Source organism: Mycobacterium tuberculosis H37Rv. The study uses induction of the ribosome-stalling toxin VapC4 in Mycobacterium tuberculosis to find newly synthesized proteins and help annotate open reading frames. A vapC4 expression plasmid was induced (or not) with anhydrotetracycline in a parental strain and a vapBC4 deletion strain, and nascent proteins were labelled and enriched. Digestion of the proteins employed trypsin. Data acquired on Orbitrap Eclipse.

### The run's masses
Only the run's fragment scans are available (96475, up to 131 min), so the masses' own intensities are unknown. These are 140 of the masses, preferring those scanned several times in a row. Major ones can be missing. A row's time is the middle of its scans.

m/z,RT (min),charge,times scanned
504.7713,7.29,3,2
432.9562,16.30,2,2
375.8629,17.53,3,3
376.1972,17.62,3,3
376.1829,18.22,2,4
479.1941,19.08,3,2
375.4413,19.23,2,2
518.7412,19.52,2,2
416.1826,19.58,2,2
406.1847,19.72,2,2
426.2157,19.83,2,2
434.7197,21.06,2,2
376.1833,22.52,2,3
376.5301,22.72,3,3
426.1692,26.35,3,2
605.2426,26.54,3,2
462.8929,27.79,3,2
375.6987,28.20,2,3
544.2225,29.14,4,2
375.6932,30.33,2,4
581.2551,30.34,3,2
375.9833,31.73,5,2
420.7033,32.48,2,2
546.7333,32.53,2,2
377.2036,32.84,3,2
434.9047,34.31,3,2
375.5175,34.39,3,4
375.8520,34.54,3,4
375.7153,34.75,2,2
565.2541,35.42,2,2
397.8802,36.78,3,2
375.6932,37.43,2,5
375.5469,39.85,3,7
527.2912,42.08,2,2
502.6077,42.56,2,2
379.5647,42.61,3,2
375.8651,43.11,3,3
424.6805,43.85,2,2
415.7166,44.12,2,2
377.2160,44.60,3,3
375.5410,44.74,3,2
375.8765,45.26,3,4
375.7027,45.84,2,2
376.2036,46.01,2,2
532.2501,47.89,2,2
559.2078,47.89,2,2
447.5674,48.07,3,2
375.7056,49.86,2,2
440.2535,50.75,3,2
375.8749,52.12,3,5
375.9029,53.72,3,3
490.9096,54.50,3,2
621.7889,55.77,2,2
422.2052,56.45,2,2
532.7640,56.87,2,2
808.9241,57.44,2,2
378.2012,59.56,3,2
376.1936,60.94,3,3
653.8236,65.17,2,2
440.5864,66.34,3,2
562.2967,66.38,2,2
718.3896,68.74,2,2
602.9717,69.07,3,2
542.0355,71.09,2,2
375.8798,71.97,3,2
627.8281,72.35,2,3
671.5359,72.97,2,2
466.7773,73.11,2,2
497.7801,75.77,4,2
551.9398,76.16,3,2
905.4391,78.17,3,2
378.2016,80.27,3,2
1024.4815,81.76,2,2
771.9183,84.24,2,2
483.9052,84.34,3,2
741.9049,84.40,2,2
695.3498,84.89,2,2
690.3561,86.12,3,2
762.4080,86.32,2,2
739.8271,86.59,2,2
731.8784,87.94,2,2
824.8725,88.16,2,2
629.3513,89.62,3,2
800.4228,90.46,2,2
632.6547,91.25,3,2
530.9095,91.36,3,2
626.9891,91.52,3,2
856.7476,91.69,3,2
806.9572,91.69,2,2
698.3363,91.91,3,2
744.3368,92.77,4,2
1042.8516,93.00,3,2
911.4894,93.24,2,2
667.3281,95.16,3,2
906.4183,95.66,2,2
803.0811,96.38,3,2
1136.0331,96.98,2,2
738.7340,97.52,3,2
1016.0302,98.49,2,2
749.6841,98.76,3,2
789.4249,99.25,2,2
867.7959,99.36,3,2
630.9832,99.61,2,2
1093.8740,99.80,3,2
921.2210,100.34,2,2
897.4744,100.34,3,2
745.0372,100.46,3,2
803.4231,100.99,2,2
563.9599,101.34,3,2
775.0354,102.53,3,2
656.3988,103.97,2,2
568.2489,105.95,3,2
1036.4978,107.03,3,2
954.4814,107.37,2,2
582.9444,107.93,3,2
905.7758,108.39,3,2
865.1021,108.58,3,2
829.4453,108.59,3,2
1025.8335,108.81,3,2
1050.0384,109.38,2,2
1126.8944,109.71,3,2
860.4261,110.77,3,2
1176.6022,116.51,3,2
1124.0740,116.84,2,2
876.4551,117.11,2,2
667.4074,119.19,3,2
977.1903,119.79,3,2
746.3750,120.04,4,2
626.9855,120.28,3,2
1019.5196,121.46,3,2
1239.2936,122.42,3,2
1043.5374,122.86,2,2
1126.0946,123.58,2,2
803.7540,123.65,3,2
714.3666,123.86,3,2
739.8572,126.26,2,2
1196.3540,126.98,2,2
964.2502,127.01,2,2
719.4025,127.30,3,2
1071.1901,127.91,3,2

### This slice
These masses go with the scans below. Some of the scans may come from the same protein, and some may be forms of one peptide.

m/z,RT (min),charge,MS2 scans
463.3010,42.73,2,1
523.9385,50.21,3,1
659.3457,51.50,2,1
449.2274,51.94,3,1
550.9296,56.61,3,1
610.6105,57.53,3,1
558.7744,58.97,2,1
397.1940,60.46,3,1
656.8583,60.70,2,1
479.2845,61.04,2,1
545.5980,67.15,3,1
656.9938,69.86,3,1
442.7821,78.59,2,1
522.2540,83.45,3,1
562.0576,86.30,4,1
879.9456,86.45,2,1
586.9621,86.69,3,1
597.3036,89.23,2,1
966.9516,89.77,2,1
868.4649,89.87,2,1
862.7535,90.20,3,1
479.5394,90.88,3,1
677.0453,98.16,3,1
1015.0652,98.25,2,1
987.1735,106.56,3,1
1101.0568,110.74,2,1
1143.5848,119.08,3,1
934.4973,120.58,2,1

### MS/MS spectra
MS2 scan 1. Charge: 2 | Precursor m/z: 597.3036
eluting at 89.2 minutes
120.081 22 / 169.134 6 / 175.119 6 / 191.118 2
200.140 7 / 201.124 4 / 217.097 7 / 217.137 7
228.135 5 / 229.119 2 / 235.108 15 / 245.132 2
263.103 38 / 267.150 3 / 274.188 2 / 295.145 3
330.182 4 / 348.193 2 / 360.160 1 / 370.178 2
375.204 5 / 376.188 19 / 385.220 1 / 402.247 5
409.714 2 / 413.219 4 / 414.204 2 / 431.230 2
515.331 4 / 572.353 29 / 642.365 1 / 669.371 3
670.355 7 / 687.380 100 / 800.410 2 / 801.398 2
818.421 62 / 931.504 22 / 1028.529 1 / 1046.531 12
Ions assigned: 175.119 (y1) | 402.247 (y3) | 515.331 (y4) | 931.504 (y8) | 263.103 (b2) | 385.220 (y3-17) | 235.108 (a2) | 120.081 (Imm-F)
Ranked matches:
1. DFGFPDLLNR, probability 0.50
2. something else, probability 0.50
From: Uncharacterized protein (MT1432, Q8VK25), if the peptide is right

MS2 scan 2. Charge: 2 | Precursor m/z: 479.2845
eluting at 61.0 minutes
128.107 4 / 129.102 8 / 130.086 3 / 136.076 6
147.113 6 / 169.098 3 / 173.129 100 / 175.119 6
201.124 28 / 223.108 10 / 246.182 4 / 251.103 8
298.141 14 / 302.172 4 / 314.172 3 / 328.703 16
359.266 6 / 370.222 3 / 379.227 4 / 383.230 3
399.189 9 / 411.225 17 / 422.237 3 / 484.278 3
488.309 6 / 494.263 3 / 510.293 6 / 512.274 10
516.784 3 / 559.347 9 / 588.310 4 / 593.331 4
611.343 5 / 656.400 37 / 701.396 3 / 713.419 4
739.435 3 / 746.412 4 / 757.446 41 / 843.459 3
Ions assigned: 147.113 (y1) | 246.182 (y2) | 359.266 (y3) | 488.309 (y4) | 559.347 (y5) | 656.400 (y6) | 328.703 (y6^2) | 757.446 (y7) | 379.227 (y7^2) | 201.124 (b2) | 302.172 (b3) | 129.102 (y1-18) | 130.086 (y1-17) | 739.435 (y7-18) | 370.222 (y7-18^2) | 173.129 (a2) | 169.098 (int. PA) | 298.141 (int. PAE) | 314.172 (int. AEL) | 399.189 (int. TPAE) | 411.225 (int. PAEL) | 510.293 (int. PAELV)
Ranked matches:
1. TVTPAELVK, probability 0.99
From: Uncharacterized oxidoreductase Rv0769 (Rv0769, P9WGQ9)

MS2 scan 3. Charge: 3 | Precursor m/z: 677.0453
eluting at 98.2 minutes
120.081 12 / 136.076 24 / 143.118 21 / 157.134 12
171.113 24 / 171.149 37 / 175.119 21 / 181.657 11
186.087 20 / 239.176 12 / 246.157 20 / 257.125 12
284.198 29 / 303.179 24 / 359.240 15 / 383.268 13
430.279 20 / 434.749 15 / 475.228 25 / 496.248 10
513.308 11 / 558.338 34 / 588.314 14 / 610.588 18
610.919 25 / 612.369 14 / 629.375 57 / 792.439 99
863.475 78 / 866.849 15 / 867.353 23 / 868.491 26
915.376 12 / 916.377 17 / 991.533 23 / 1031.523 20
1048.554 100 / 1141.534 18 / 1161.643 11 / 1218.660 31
Ions assigned: 175.119 (y1) | 246.157 (y2) | 359.240 (y3) | 430.279 (y4) | 558.338 (y5) | 629.375 (y6) | 792.439 (y7) | 863.475 (y8) | 991.533 (y9) | 1048.554 (y10) | 1161.643 (y11) | 1218.660 (y12) | 171.113 (b2) | 284.198 (b3) | 383.268 (b4) | 612.369 (b7) | 868.491 (b10) | 1031.523 (y10-17) | 143.118 (a2) | 186.087 (int. QG) | 257.125 (int. AQG) | 136.076 (Imm-Y)
Ranked matches:
1. VAIVTGAAQGIGQAYAQALAR, probability 0.99
From: Uncharacterized oxidoreductase Rv0769 (Rv0769, P9WGQ9)

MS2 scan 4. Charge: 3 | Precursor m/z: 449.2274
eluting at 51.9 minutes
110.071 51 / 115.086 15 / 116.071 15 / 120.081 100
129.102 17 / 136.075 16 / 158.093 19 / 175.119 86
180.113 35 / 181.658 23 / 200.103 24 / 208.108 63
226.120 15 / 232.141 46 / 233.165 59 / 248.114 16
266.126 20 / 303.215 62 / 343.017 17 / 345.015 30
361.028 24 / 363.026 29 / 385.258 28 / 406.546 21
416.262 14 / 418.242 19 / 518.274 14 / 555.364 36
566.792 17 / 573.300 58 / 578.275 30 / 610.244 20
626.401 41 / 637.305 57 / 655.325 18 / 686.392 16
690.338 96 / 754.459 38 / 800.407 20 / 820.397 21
Ions assigned: 175.119 (y1) | 303.215 (y2) | 418.242 (y3) | 578.275 (y4) | 820.397 (y6) | 406.546 (y9^3) | 266.126 (b3) | 655.325 (b6) | 158.093 (y1-17) | 248.114 (b3-18) | 637.305 (b6-18) | 110.071 (Imm-H) | 120.081 (Imm-F)
Ranked matches:
1. GAHFIELC[Carbamidomethyl]DKR, probability 0.99
From: Biotin-dependent 3-methylcrotonyl-coenzyme A carboxylase beta1 subunit (accD1, I6YDK7)
Likely co-fragmented peptide: AAGAAGIPIR (2+), giving 200.103 (b3) | 385.258 (y3) | 555.364 (y5) | 626.401 (y6) | 754.459 (y8)

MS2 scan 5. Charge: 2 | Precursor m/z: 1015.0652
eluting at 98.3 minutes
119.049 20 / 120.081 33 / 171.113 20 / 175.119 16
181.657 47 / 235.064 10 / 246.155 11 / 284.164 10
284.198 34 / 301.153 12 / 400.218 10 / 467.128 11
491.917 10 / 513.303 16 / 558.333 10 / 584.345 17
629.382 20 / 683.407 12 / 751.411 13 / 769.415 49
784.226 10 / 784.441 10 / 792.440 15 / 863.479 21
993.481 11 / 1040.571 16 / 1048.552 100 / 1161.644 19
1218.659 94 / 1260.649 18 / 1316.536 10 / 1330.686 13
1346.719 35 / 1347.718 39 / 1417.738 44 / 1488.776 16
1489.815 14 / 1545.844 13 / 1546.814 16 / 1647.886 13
The same neutral mass as scan 3, at another charge and at about the same time. Recurring here: that scan's y2, y5, y6, y7, y8, y10, y11 and y12.
Ions assigned: 175.119 (y1) | 246.155 (y2) | 558.333 (y5) | 629.382 (y6) | 792.440 (y7) | 863.479 (y8) | 1048.552 (y10) | 1161.644 (y11) | 1218.659 (y12) | 1346.719 (y13) | 1417.738 (y14) | 1488.776 (y15) | 171.113 (b2) | 284.198 (b3) | 683.407 (b8) | 301.153 (int. TGAA) | 1347.718 (y13 M+1)
Ranked matches:
1. VAIVTGAAQGIGQAYAQALAR, probability 0.99
From: Uncharacterized oxidoreductase Rv0769 (Rv0769, P9WGQ9)

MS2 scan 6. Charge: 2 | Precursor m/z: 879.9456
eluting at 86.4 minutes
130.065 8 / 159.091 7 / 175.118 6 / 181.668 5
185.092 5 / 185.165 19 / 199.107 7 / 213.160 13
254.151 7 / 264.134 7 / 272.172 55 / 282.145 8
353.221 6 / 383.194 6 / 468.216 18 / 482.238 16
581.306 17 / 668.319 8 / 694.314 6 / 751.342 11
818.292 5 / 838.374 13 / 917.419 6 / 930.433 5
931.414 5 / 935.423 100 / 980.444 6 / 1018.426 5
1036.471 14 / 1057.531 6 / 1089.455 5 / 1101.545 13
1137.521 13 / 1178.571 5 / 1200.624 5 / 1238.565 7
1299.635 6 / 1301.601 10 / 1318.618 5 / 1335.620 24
Ions assigned: 175.118 (y1) | 272.172 (y2) | 581.306 (y5) | 1057.531 (y9) | 1299.635 (y11) | 980.444 (b8) | 1178.571 (b10)
Ranked matches:
1. YPQAELYDVVPPDPR, probability 0.55
2. something else, probability 0.45
From: Biotin-dependent 3-methylcrotonyl-coenzyme A carboxylase beta1 subunit (accD1, I6YDK7), if the peptide is right

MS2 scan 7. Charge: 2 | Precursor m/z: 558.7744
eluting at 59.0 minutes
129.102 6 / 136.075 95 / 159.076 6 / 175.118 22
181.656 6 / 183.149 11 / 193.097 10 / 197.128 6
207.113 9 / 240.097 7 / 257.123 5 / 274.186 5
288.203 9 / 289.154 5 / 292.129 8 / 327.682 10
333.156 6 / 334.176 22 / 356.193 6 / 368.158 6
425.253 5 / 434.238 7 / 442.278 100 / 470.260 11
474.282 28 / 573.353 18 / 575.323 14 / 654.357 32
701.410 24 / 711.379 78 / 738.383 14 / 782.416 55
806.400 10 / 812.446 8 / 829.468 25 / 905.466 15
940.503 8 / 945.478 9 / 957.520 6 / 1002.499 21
Ions assigned: 575.323 (y5) | 738.383 (y6) | 1002.499 (y8) | 129.102 (y1-18) | 136.075 (Imm-Y)
Ranked matches:
1. GGTYYPMTVK, probability 0.90
From: Biotin-dependent 3-methylcrotonyl-coenzyme A carboxylase beta1 subunit (accD1, I6YDK7)
Likely co-fragmented peptide: LGYAGPDPVAR (2+), giving 175.118 (y1) | 334.176 (b3) | 442.278 (y4) | 654.357 (y6) | 711.379 (y7) | 782.416 (y8) | 945.478 (y9)

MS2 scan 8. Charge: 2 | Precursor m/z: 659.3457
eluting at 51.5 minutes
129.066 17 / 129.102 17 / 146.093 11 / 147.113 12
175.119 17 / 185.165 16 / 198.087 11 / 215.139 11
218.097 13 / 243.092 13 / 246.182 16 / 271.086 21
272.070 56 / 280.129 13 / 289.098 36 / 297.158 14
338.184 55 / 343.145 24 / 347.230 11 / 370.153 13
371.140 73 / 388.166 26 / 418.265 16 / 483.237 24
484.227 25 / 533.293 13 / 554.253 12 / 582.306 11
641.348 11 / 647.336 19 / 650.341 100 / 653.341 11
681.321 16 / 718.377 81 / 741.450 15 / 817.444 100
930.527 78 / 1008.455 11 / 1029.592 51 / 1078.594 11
Ions assigned: 147.113 (y1) | 246.182 (y2) | 347.230 (y3) | 418.265 (y4) | 533.293 (y5) | 647.336 (y6) | 718.377 (y7) | 817.444 (y8) | 930.527 (y9) | 1029.592 (y10) | 289.098 (b2) | 388.166 (b3) | 129.102 (y1-18) | 271.086 (b2-18) | 272.070 (b2-17) | 370.153 (b3-18) | 371.140 (b3-17) | 483.237 (b4-18) | 484.227 (b4-17) | 582.306 (b5-18) | 653.341 (b6-18) | 650.341 (parent-18^2)
Ranked matches:
1. QC[Carbamidomethyl]VIVANDATVK, probability 0.99
From: Biotin-dependent 3-methylcrotonyl-coenzyme A carboxylase beta1 subunit (accD1, I6YDK7)

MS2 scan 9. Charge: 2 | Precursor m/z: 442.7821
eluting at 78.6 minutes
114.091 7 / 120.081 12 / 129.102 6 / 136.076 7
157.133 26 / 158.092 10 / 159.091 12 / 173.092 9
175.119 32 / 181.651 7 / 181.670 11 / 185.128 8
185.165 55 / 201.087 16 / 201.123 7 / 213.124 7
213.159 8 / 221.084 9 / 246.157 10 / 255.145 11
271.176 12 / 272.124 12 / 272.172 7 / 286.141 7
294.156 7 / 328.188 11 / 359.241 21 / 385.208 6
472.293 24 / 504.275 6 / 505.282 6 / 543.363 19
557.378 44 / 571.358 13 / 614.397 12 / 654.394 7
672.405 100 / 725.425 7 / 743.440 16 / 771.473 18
Ions assigned: 175.119 (y1) | 557.378 (y5) | 672.405 (y6) | 771.473 (y7) | 213.159 (b2) | 328.188 (b3) | 158.092 (y1-17) | 271.176 (y2-17) | 654.394 (y6-18) | 185.165 (a2) | 286.141 (int. DLG) | 385.208 (int. VDLG)
Ranked matches:
1. LVDLGVIR, probability 0.95
From: HTH-type transcriptional regulator AldR (aldR, O33321)

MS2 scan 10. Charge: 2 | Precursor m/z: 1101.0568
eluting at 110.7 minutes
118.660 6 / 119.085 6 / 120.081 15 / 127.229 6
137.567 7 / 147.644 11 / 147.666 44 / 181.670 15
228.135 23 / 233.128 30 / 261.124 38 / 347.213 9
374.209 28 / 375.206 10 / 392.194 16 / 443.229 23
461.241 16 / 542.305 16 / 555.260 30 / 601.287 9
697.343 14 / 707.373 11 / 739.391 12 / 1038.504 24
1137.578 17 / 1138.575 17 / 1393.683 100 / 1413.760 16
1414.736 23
Ions assigned: 392.194 (y4) | 555.260 (y5) | 739.391 (y7) | 1038.504 (y10) | 1137.578 (y11) | 707.373 (y13^2) | 228.135 (b3) | 261.124 (y2-17) | 375.206 (int. VGAF) | 120.081 (Imm-F) | 1138.575 (y11 M+1)
Ranked matches:
1. AVGAFGGIDYLVNNAAIYGGMK, probability 0.90
From: Uncharacterized oxidoreductase Rv0769 (Rv0769, P9WGQ9)

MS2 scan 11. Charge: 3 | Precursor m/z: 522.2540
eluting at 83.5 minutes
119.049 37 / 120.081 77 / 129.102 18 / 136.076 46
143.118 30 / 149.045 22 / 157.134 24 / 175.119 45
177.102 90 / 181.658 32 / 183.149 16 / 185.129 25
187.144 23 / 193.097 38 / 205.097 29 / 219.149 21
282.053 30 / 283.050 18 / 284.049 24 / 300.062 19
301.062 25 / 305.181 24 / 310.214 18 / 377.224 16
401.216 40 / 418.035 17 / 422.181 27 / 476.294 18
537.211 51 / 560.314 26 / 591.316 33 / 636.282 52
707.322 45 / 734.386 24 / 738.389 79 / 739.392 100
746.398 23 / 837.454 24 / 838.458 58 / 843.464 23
Ions assigned: 175.119 (y1) | 422.181 (y3) | 537.211 (y4) | 636.282 (y5) | 707.322 (y6) | 185.129 (b2) | 157.134 (a2)
Ranked matches:
1. AIC[Carbamidomethyl]TALEVAVDC[Carbamidomethyl]SR, probability 0.90
From: Probable endoribonuclease MazF5 (mazF5, P95272)

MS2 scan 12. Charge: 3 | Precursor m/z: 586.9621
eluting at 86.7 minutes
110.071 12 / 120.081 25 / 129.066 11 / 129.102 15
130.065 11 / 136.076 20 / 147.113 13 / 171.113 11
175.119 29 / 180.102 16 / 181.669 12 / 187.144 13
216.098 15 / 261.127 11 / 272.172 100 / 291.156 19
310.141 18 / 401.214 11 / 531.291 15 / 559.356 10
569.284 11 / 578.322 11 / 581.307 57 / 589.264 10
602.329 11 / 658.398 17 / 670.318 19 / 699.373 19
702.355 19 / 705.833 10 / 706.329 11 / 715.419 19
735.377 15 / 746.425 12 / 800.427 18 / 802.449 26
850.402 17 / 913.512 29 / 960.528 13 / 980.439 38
Ions assigned: 175.119 (y1) | 272.172 (y2) | 581.307 (y5) | 291.156 (y5^2) | 261.127 (b2) | 589.264 (b5) | 702.355 (b6) | 980.439 (b8) | 310.141 (int. PPD) | 136.076 (Imm-Y)
Ranked matches:
1. YPQAELYDVVPPDPR, probability 0.99
From: Biotin-dependent 3-methylcrotonyl-coenzyme A carboxylase beta1 subunit (accD1, I6YDK7)
Likely co-fragmented peptide: TNFGHLQSASGPLGLMK (3+), giving 147.113 (y1) | 216.098 (b2) | 658.398 (y6) | 715.419 (y7) | 802.449 (y8) | 960.528 (y10)

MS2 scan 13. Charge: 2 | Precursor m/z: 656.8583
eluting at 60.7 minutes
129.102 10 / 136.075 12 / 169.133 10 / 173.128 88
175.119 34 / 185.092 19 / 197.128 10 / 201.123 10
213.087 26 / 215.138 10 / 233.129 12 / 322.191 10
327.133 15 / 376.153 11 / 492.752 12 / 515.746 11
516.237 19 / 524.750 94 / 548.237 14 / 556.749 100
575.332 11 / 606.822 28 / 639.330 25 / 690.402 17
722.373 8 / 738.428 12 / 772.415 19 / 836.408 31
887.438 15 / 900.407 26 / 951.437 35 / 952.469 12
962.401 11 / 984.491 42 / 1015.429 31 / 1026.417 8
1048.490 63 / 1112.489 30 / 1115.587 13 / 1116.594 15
Ions assigned: 175.119 (y1) | 738.428 (y6) | 1115.587 (y9) | 606.822 (y10^2) | 197.128 (b2) | 169.133 (a2) | 136.075 (Imm-Y) | 1116.594 (y9 M+1)
Ranked matches:
1. VPYDVHEVVVR with an M+1 precursor, probability 0.70
2. something else, probability 0.30
From: Biotin-dependent 3-methylcrotonyl-coenzyme A carboxylase beta1 subunit (accD1, I6YDK7), if the peptide is right

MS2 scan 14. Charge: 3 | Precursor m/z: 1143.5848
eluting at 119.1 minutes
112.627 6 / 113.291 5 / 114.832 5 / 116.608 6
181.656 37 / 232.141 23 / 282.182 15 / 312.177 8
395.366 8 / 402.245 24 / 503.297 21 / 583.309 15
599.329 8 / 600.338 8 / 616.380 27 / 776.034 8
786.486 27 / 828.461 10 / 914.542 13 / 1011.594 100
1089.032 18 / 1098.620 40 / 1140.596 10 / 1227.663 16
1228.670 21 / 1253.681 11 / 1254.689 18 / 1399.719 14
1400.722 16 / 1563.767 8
Ions assigned: 232.141 (y2) | 402.245 (y4) | 503.297 (y5) | 616.380 (y6) | 786.486 (y8) | 914.542 (y10) | 1011.594 (y11) | 1098.620 (y12) | 1227.663 (y13) | 1399.719 (y15) | 583.309 (b6) | 1253.681 (b12) | 282.182 (int. LAP) | 600.338 (int. PFLEL) | 1228.670 (y13 M+1) | 1400.722 (y15 M+1)
Ranked matches:
1. LLDPGSPFLELAPLAAGGM[Oxidation]YGDESPGAGIITGIGR, probability 0.90
From: Biotin-dependent 3-methylcrotonyl-coenzyme A carboxylase beta1 subunit (accD1, I6YDK7)

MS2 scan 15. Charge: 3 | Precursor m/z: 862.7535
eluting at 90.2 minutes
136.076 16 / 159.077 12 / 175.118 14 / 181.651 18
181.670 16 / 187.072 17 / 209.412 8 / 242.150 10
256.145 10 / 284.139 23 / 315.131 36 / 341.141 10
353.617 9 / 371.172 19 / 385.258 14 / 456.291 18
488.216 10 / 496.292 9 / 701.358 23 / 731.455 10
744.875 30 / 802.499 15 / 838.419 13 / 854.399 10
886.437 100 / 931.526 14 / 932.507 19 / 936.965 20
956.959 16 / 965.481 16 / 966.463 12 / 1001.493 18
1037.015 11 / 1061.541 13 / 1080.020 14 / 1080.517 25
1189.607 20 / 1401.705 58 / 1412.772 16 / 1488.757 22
Ions assigned: 175.118 (y1) | 385.258 (y3) | 456.291 (y4) | 731.455 (y6) | 802.499 (y7) | 931.526 (y8) | 1189.607 (y10) | 1401.705 (y12) | 701.358 (y12^2) | 1488.757 (y13) | 744.875 (y13^2) | 886.437 (y15^2) | 936.965 (y16^2) | 965.481 (y17^2) | 1080.020 (y20^2) | 187.072 (b2) | 315.131 (b3) | 956.959 (y17-17^2) | 1080.517 (b11-18) | 159.077 (a2) | 242.150 (int. QL) | 256.145 (int. PW-28) | 284.139 (int. PW) | 371.172 (int. PWS)
Ranked matches:
1. GEQLSAAGTPWSPDEEEAFKAPIR, probability 0.99
From: Biotin-dependent 3-methylcrotonyl-coenzyme A carboxylase beta1 subunit (accD1, I6YDK7)

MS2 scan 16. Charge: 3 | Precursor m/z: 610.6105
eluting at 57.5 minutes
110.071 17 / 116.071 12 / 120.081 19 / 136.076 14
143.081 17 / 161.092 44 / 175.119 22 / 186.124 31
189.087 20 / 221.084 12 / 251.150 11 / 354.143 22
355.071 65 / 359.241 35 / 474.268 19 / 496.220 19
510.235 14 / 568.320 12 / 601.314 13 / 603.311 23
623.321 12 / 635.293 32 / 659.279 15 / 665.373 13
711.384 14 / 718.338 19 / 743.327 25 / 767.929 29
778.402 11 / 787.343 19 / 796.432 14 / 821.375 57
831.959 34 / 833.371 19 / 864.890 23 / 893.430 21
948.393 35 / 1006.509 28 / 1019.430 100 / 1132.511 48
Ions assigned: 175.119 (y1) | 359.241 (y3) | 474.268 (y4) | 603.311 (y5) | 718.338 (y6) | 833.371 (y7) | 948.393 (y8) | 1019.430 (y9) | 1132.511 (y10) | 635.293 (y11^2) | 743.327 (y13^2) | 821.375 (y15^2) | 864.890 (y16^2) | 189.087 (b2) | 161.092 (a2) | 251.150 (int. HL) | 354.143 (int. TDH) | 110.071 (Imm-H)
Ranked matches:
1. TSGVTDHLADDDEDALR, probability 0.99
From: Biotin-dependent 3-methylcrotonyl-coenzyme A carboxylase beta1 subunit (accD1, I6YDK7)
Likely co-fragmented peptide: HTEAGYQFVNSPHITK (3+), giving 496.220 (b5) | 659.279 (b6) | 787.343 (b7) | 796.432 (y7)

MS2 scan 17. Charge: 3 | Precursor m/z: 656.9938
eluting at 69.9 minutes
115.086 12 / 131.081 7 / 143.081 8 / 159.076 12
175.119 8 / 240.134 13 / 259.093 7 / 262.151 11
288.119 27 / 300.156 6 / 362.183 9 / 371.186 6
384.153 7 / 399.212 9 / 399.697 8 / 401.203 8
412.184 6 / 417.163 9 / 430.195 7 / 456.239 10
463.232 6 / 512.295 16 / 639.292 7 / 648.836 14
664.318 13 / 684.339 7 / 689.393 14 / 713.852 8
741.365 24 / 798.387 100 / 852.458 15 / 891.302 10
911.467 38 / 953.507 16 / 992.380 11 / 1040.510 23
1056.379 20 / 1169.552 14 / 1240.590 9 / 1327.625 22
Ions assigned: 175.119 (y1) | 262.151 (y2) | 399.212 (y3) | 512.295 (y4) | 684.339 (y6) | 741.365 (y7) | 371.186 (y7^2) | 798.387 (y8) | 399.697 (y8^2) | 911.467 (y9) | 456.239 (y9^2) | 1040.510 (y10) | 1169.552 (y11) | 1240.590 (y12) | 1327.625 (y13) | 664.318 (y13^2) | 713.852 (y14^2) | 143.081 (b2) | 430.195 (b5) | 362.183 (y7-18^2) | 412.184 (b5-18) | 115.086 (a2) | 131.081 (int. TG-28) | 159.076 (int. TG) | 259.093 (int. EE) | 288.119 (int. TGE) | 300.156 (int. GEI) | 401.203 (int. TGEI) | 417.163 (int. SAEE)
Ranked matches:
1. AATGEIVSAEELGGGDLHSR, probability 0.99
From: Biotin-dependent 3-methylcrotonyl-coenzyme A carboxylase beta1 subunit (accD1, I6YDK7)

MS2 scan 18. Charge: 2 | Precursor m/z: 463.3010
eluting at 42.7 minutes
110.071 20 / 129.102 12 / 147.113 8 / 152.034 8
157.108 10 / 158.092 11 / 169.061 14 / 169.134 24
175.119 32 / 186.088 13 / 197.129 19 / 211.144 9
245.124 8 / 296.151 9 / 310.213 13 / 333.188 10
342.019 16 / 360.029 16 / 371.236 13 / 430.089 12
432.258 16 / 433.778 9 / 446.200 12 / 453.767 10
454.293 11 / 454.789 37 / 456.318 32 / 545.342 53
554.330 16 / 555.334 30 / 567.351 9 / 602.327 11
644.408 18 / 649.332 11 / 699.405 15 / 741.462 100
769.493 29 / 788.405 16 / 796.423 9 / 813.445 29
Ions assigned: 175.119 (y1) | 769.493 (y7) | 157.108 (y1-18) | 158.092 (y1-17) | 245.124 (y2-17) | 454.293 (parent-18^2) | 454.789 (parent-17^2)
Ranked matches:
1. RPVVVLSR, probability 0.90
From: Probable endoribonuclease MazF5 (mazF5, P95272)
Likely co-fragmented peptide: GQPVLVGTR (2+), giving 186.088 (b2) | 333.188 (y3) | 432.258 (y4) | 545.342 (y5) | 644.408 (y6) | 741.462 (y7)

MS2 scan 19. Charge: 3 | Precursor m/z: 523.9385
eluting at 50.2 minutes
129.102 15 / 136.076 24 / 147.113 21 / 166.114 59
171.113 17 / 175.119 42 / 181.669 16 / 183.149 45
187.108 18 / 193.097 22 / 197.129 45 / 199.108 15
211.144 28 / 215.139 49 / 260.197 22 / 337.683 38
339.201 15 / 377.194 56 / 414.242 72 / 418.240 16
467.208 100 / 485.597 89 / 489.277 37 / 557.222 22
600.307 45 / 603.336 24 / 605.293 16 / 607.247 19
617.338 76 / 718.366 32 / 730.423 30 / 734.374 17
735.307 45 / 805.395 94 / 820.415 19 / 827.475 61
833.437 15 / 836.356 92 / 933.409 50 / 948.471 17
Ions assigned: 175.119 (y1) | 166.114 (y2^2) | 337.683 (y5^2) | 600.307 (y10^2) | 485.597 (y12^3) | 187.108 (a2)
Ranked matches:
1. DVRPAELDEVDRR, probability 0.90
From: HTH-type transcriptional regulator AldR (aldR, O33321)
Likely co-fragmented peptide: GYPLQAAATR (2+), giving 418.240 (y4) | 489.277 (y5) | 617.338 (y6) | 730.423 (y7) | 827.475 (y8)

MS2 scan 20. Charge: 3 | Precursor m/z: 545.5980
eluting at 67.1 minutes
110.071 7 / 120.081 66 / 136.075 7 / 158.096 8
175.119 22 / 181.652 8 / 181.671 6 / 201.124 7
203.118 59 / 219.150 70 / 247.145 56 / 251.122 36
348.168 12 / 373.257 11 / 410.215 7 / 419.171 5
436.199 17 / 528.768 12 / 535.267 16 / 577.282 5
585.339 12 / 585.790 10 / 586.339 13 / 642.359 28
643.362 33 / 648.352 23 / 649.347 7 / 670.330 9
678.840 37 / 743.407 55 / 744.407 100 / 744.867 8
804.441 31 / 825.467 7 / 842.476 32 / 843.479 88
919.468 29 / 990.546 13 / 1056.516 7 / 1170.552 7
Ions assigned: 175.119 (y1) | 436.199 (y3) | 535.267 (y4) | 648.352 (y5) | 804.441 (y7) | 919.468 (y8) | 528.768 (y9^2) | 585.790 (y10^2) | 678.840 (y12^2) | 419.171 (y3-17) | 670.330 (y12-17^2) | 251.122 (a2) | 110.071 (Imm-H) | 120.081 (Imm-F)
Ranked matches:
1. FMSVNHDGVLVC[Carbamidomethyl]TR, probability 0.99
From: Uncharacterized oxidoreductase Rv0769 (Rv0769, P9WGQ9)
Likely co-fragmented peptide: VFVTGPDVVR (2+), giving 247.145 (b2) | 373.257 (y3) | 585.339 (y5) | 642.359 (y6) | 743.407 (y7) | 842.476 (y8)

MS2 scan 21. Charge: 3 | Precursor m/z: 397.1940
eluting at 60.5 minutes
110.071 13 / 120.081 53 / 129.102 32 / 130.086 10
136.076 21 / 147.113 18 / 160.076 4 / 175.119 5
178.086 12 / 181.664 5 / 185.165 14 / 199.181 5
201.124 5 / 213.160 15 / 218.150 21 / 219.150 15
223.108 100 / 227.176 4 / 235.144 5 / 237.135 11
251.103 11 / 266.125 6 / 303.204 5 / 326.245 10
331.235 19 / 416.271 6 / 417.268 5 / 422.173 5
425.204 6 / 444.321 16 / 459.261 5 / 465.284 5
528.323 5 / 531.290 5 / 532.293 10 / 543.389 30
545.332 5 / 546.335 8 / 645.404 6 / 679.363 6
Compared with scan 4, this peptide measures about 156.10 Da lighter. The peaks in common include that scan's b3. Shifted by that mass: that scan's y2 to 147.113 (y1 here), y4 to 422.173 (y3 here).
Ions assigned: 147.113 (y1) | 422.173 (y3) | 266.125 (b3) | 129.102 (y1-18) | 130.086 (y1-17) | 110.071 (Imm-H) | 120.081 (Imm-F)
Ranked matches:
1. GAHFIELC[Carbamidomethyl]DK, probability 0.90
From: Biotin-dependent 3-methylcrotonyl-coenzyme A carboxylase beta1 subunit (accD1, I6YDK7)

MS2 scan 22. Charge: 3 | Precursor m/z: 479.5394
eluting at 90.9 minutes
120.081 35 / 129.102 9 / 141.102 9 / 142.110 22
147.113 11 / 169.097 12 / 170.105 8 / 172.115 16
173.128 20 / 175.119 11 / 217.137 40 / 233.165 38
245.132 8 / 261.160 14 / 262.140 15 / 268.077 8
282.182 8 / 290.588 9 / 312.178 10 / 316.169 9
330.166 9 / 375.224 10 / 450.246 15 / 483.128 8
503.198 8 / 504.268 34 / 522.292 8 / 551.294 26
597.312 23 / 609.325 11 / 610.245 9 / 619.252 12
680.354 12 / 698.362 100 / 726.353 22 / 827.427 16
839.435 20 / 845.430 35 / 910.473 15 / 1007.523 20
Ions assigned: no assignments
Ranked matches: unassigned
Part of the spectrum fits: MIALPALEGVEHR (3+), giving 175.119 (y1) | 245.132 (b2) | 312.178 (y2) | 316.169 (b3) | 597.312 (y5) | 726.353 (y6) | 839.435 (y7) | 910.473 (y8) | 1007.523 (y9)

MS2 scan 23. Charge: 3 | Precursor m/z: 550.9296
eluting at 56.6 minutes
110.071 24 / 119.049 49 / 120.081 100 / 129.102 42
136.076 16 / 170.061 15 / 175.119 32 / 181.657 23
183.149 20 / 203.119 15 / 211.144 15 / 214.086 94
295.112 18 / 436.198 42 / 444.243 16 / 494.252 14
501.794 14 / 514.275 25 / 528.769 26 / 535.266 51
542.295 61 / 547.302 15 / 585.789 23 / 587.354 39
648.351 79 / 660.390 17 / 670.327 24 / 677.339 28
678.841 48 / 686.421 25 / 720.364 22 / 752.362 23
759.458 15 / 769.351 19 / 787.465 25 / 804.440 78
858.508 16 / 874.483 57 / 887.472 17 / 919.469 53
Against scan 20, the neutral mass is about 15.99 Da heavier. Recurring here: scan 20's y3, y4, y5, y7, y8, y9^2, y10^2 and y12^2.
Ions assigned: 175.119 (y1) | 436.198 (y3) | 535.266 (y4) | 648.351 (y5) | 804.440 (y7) | 919.469 (y8) | 528.769 (y9^2) | 585.789 (y10^2) | 678.841 (y12^2) | 752.362 (y13^2) | 295.112 (b2) | 670.327 (y12-17^2) | 110.071 (Imm-H) | 120.081 (Imm-F)
Ranked matches:
1. FM[Oxidation]SVNHDGVLVC[Carbamidomethyl]TR, probability 0.99
From: Uncharacterized oxidoreductase Rv0769 (Rv0769, P9WGQ9)
Likely co-fragmented peptide: VKDVIIMAGR (2+), giving 547.302 (y5) | 660.390 (y6) | 759.458 (y7) | 874.483 (y8)

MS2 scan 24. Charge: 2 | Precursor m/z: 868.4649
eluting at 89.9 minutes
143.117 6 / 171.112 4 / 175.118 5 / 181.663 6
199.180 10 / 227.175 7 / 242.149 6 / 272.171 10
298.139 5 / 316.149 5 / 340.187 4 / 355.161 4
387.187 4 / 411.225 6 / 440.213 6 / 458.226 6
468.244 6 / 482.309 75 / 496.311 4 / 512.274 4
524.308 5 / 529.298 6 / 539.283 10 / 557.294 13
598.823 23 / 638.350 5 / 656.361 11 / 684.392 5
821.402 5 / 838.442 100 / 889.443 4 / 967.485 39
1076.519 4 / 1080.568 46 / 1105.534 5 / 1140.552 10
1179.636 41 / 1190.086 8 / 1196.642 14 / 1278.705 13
Ions assigned: 175.118 (y1) | 272.171 (y2) | 482.309 (y4) | 838.442 (y8) | 967.485 (y9) | 1080.568 (y10) | 1179.636 (y11) | 1278.705 (y12) | 171.112 (b2) | 242.149 (b3) | 458.226 (b5) | 557.294 (b6) | 656.361 (b7) | 440.213 (b5-18) | 539.283 (b6-18) | 638.350 (b7-18) | 143.117 (a2) | 529.298 (a6) | 298.139 (int. SEV-18) | 316.149 (int. SEV) | 340.187 (int. LEP) | 387.187 (int. ASEV)
Ranked matches:
1. GLASEVVLEPGSDPIPR, probability 0.99
From: Probable endoribonuclease MazF5 (mazF5, P95272)

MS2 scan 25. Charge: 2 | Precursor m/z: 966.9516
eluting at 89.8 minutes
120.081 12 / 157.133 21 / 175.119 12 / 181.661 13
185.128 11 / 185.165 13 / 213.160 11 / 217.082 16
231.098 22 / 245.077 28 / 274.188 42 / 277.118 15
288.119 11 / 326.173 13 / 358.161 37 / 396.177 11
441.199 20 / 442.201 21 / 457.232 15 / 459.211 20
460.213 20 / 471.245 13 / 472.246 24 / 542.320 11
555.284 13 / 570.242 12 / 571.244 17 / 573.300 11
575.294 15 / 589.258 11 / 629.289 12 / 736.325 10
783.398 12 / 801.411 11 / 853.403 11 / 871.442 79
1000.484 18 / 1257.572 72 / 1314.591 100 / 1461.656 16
Ions assigned: 175.119 (y1) | 274.188 (y2) | 575.294 (y4) | 871.442 (y7) | 1000.484 (y8) | 1257.572 (y10) | 629.289 (y10^2) | 1314.591 (y11) | 1461.656 (y12) | 185.128 (b2) | 157.133 (a2) | 217.082 (int. DT) | 288.119 (int. ADT) | 120.081 (Imm-F)
Ranked matches:
1. AIADTFGPC[Carbamidomethyl]EPAQWDVR, probability 0.99
From: Biotin-dependent 3-methylcrotonyl-coenzyme A carboxylase beta1 subunit (accD1, I6YDK7)

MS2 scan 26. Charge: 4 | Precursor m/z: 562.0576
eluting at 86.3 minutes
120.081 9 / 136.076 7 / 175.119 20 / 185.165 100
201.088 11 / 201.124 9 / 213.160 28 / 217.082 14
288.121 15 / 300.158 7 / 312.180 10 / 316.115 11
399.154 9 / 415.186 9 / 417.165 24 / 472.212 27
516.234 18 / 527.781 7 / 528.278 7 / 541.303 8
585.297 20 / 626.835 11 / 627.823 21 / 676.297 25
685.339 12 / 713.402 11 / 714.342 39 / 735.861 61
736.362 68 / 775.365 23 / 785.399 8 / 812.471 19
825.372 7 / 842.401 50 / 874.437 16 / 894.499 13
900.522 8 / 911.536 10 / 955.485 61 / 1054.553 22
Ions assigned: 894.499 (y8) | 541.303 (b11^2) | 626.835 (b13^2) | 201.124 (y4-17^2) | 120.081 (Imm-F)
Ranked matches:
1. VHGHPVGIVANNGVLFSESALK, probability 0.25
2. something else, probability 0.75
From: Biotin-dependent 3-methylcrotonyl-coenzyme A carboxylase beta1 subunit (accD1, I6YDK7), if the peptide is right

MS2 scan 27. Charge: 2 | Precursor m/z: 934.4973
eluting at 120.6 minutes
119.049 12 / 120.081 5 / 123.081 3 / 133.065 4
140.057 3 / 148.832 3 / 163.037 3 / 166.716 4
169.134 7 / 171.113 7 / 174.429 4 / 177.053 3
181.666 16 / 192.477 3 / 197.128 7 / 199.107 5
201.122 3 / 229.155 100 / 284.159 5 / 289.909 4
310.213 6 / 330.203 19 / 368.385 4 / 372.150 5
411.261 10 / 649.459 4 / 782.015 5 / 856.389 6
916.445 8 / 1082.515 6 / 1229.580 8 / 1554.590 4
Ions assigned: no assignments
Ranked matches: no reliable match

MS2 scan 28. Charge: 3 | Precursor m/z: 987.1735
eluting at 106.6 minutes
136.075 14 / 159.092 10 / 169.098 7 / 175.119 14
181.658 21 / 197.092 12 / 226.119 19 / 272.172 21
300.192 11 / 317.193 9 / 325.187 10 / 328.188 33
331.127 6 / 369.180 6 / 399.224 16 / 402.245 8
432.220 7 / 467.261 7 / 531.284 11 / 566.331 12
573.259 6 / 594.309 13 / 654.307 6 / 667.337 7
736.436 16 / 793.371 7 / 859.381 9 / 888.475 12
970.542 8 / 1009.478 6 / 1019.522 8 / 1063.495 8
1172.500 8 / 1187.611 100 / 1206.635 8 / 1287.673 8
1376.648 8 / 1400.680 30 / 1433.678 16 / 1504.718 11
Ions assigned: 175.119 (y1) | 888.475 (y8) | 1019.522 (y9) | 1187.611 (y11) | 594.309 (y11^2) | 566.331 (b6) | 736.436 (b8) | 325.187 (int. PQV) | 467.261 (int. PQVAA) | 136.075 (Imm-Y)
Ranked matches:
1. GIPQVAAVLGSC[Carbamidomethyl]TAGGAYVPAMSDEAVIVR, probability 0.60
2. something else, probability 0.40
From: Biotin-dependent 3-methylcrotonyl-coenzyme A carboxylase beta1 subunit (accD1, I6YDK7), if the peptide is right

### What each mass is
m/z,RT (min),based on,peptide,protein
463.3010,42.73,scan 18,RPVVVLSR,mazF5
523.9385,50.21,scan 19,DVRPAELDEVDRR,aldR
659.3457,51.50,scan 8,QC[Carbamidomethyl]VIVANDATVK,accD1
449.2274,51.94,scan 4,GAHFIELC[Carbamidomethyl]DKR,accD1
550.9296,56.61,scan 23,FM[Oxidation]SVNHDGVLVC[Carbamidomethyl]TR,Rv0769
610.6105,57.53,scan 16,TSGVTDHLADDDEDALR,accD1
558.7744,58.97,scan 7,GGTYYPMTVK,accD1
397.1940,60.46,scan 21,GAHFIELC[Carbamidomethyl]DK,accD1
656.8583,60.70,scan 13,VPYDVHEVVVR with an M+1 precursor (uncertain),"accD1, if the peptide is right"
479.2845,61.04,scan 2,TVTPAELVK,Rv0769
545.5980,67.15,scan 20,FMSVNHDGVLVC[Carbamidomethyl]TR,Rv0769
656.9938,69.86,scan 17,AATGEIVSAEELGGGDLHSR,accD1
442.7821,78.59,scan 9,LVDLGVIR,aldR
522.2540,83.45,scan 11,AIC[Carbamidomethyl]TALEVAVDC[Carbamidomethyl]SR,mazF5
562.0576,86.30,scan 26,VHGHPVGIVANNGVLFSESALK (only a guess),"accD1, if the peptide is right"
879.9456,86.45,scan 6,YPQAELYDVVPPDPR (uncertain),"accD1, if the peptide is right"
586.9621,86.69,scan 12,YPQAELYDVVPPDPR,accD1
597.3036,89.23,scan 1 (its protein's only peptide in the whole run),DFGFPDLLNR (uncertain),"Uncharacterized protein (Q8VK25), if the peptide is right (rests on one peptide)"
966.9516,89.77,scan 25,AIADTFGPC[Carbamidomethyl]EPAQWDVR,accD1
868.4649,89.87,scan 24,GLASEVVLEPGSDPIPR,mazF5
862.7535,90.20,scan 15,GEQLSAAGTPWSPDEEEAFKAPIR,accD1
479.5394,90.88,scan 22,unknown,-
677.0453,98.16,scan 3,VAIVTGAAQGIGQAYAQALAR,Rv0769
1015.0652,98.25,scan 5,VAIVTGAAQGIGQAYAQALAR,Rv0769
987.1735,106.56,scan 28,GIPQVAAVLGSC[Carbamidomethyl]TAGGAYVPAMSDEAVIVR (uncertain),"accD1, if the peptide is right"
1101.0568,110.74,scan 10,AVGAFGGIDYLVNNAAIYGGMK,Rv0769
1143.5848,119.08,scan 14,LLDPGSPFLELAPLAAGGM[Oxidation]YGDESPGAGIITGIGR,accD1
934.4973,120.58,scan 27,unknown,-

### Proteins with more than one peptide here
- Scans 2, 3, 5, 10, 20 and 23: 4 peptides of Uncharacterized oxidoreductase Rv0769 (Rv0769, P9WGQ9). These scans cover residues 6-26, 75-96, 111-124 and 193-201 of its 248 residues.
- Scans 4, 7, 8, 12, 14, 15, 16, 17, 21 and 25: 10 peptides of Biotin-dependent 3-methylcrotonyl-coenzyme A carboxylase beta1 subunit (accD1, I6YDK7). These scans cover residues 57-91, 96-117, 215-251, 255-271, 278-292, 350-360 and 453-476 of its 529 residues. Scans 6, 13, 26 and 28 may belong here too.
- Scans 9 and 19: 2 peptides of HTH-type transcriptional regulator AldR (aldR, O33321). These scans cover residues 26-38 and 72-79 of its 179 residues.
- Scans 11, 18 and 24: 3 peptides of Probable endoribonuclease MazF5 (mazF5, P95272). These scans cover residues 21-28, 49-65 and 96-109 of its 109 residues.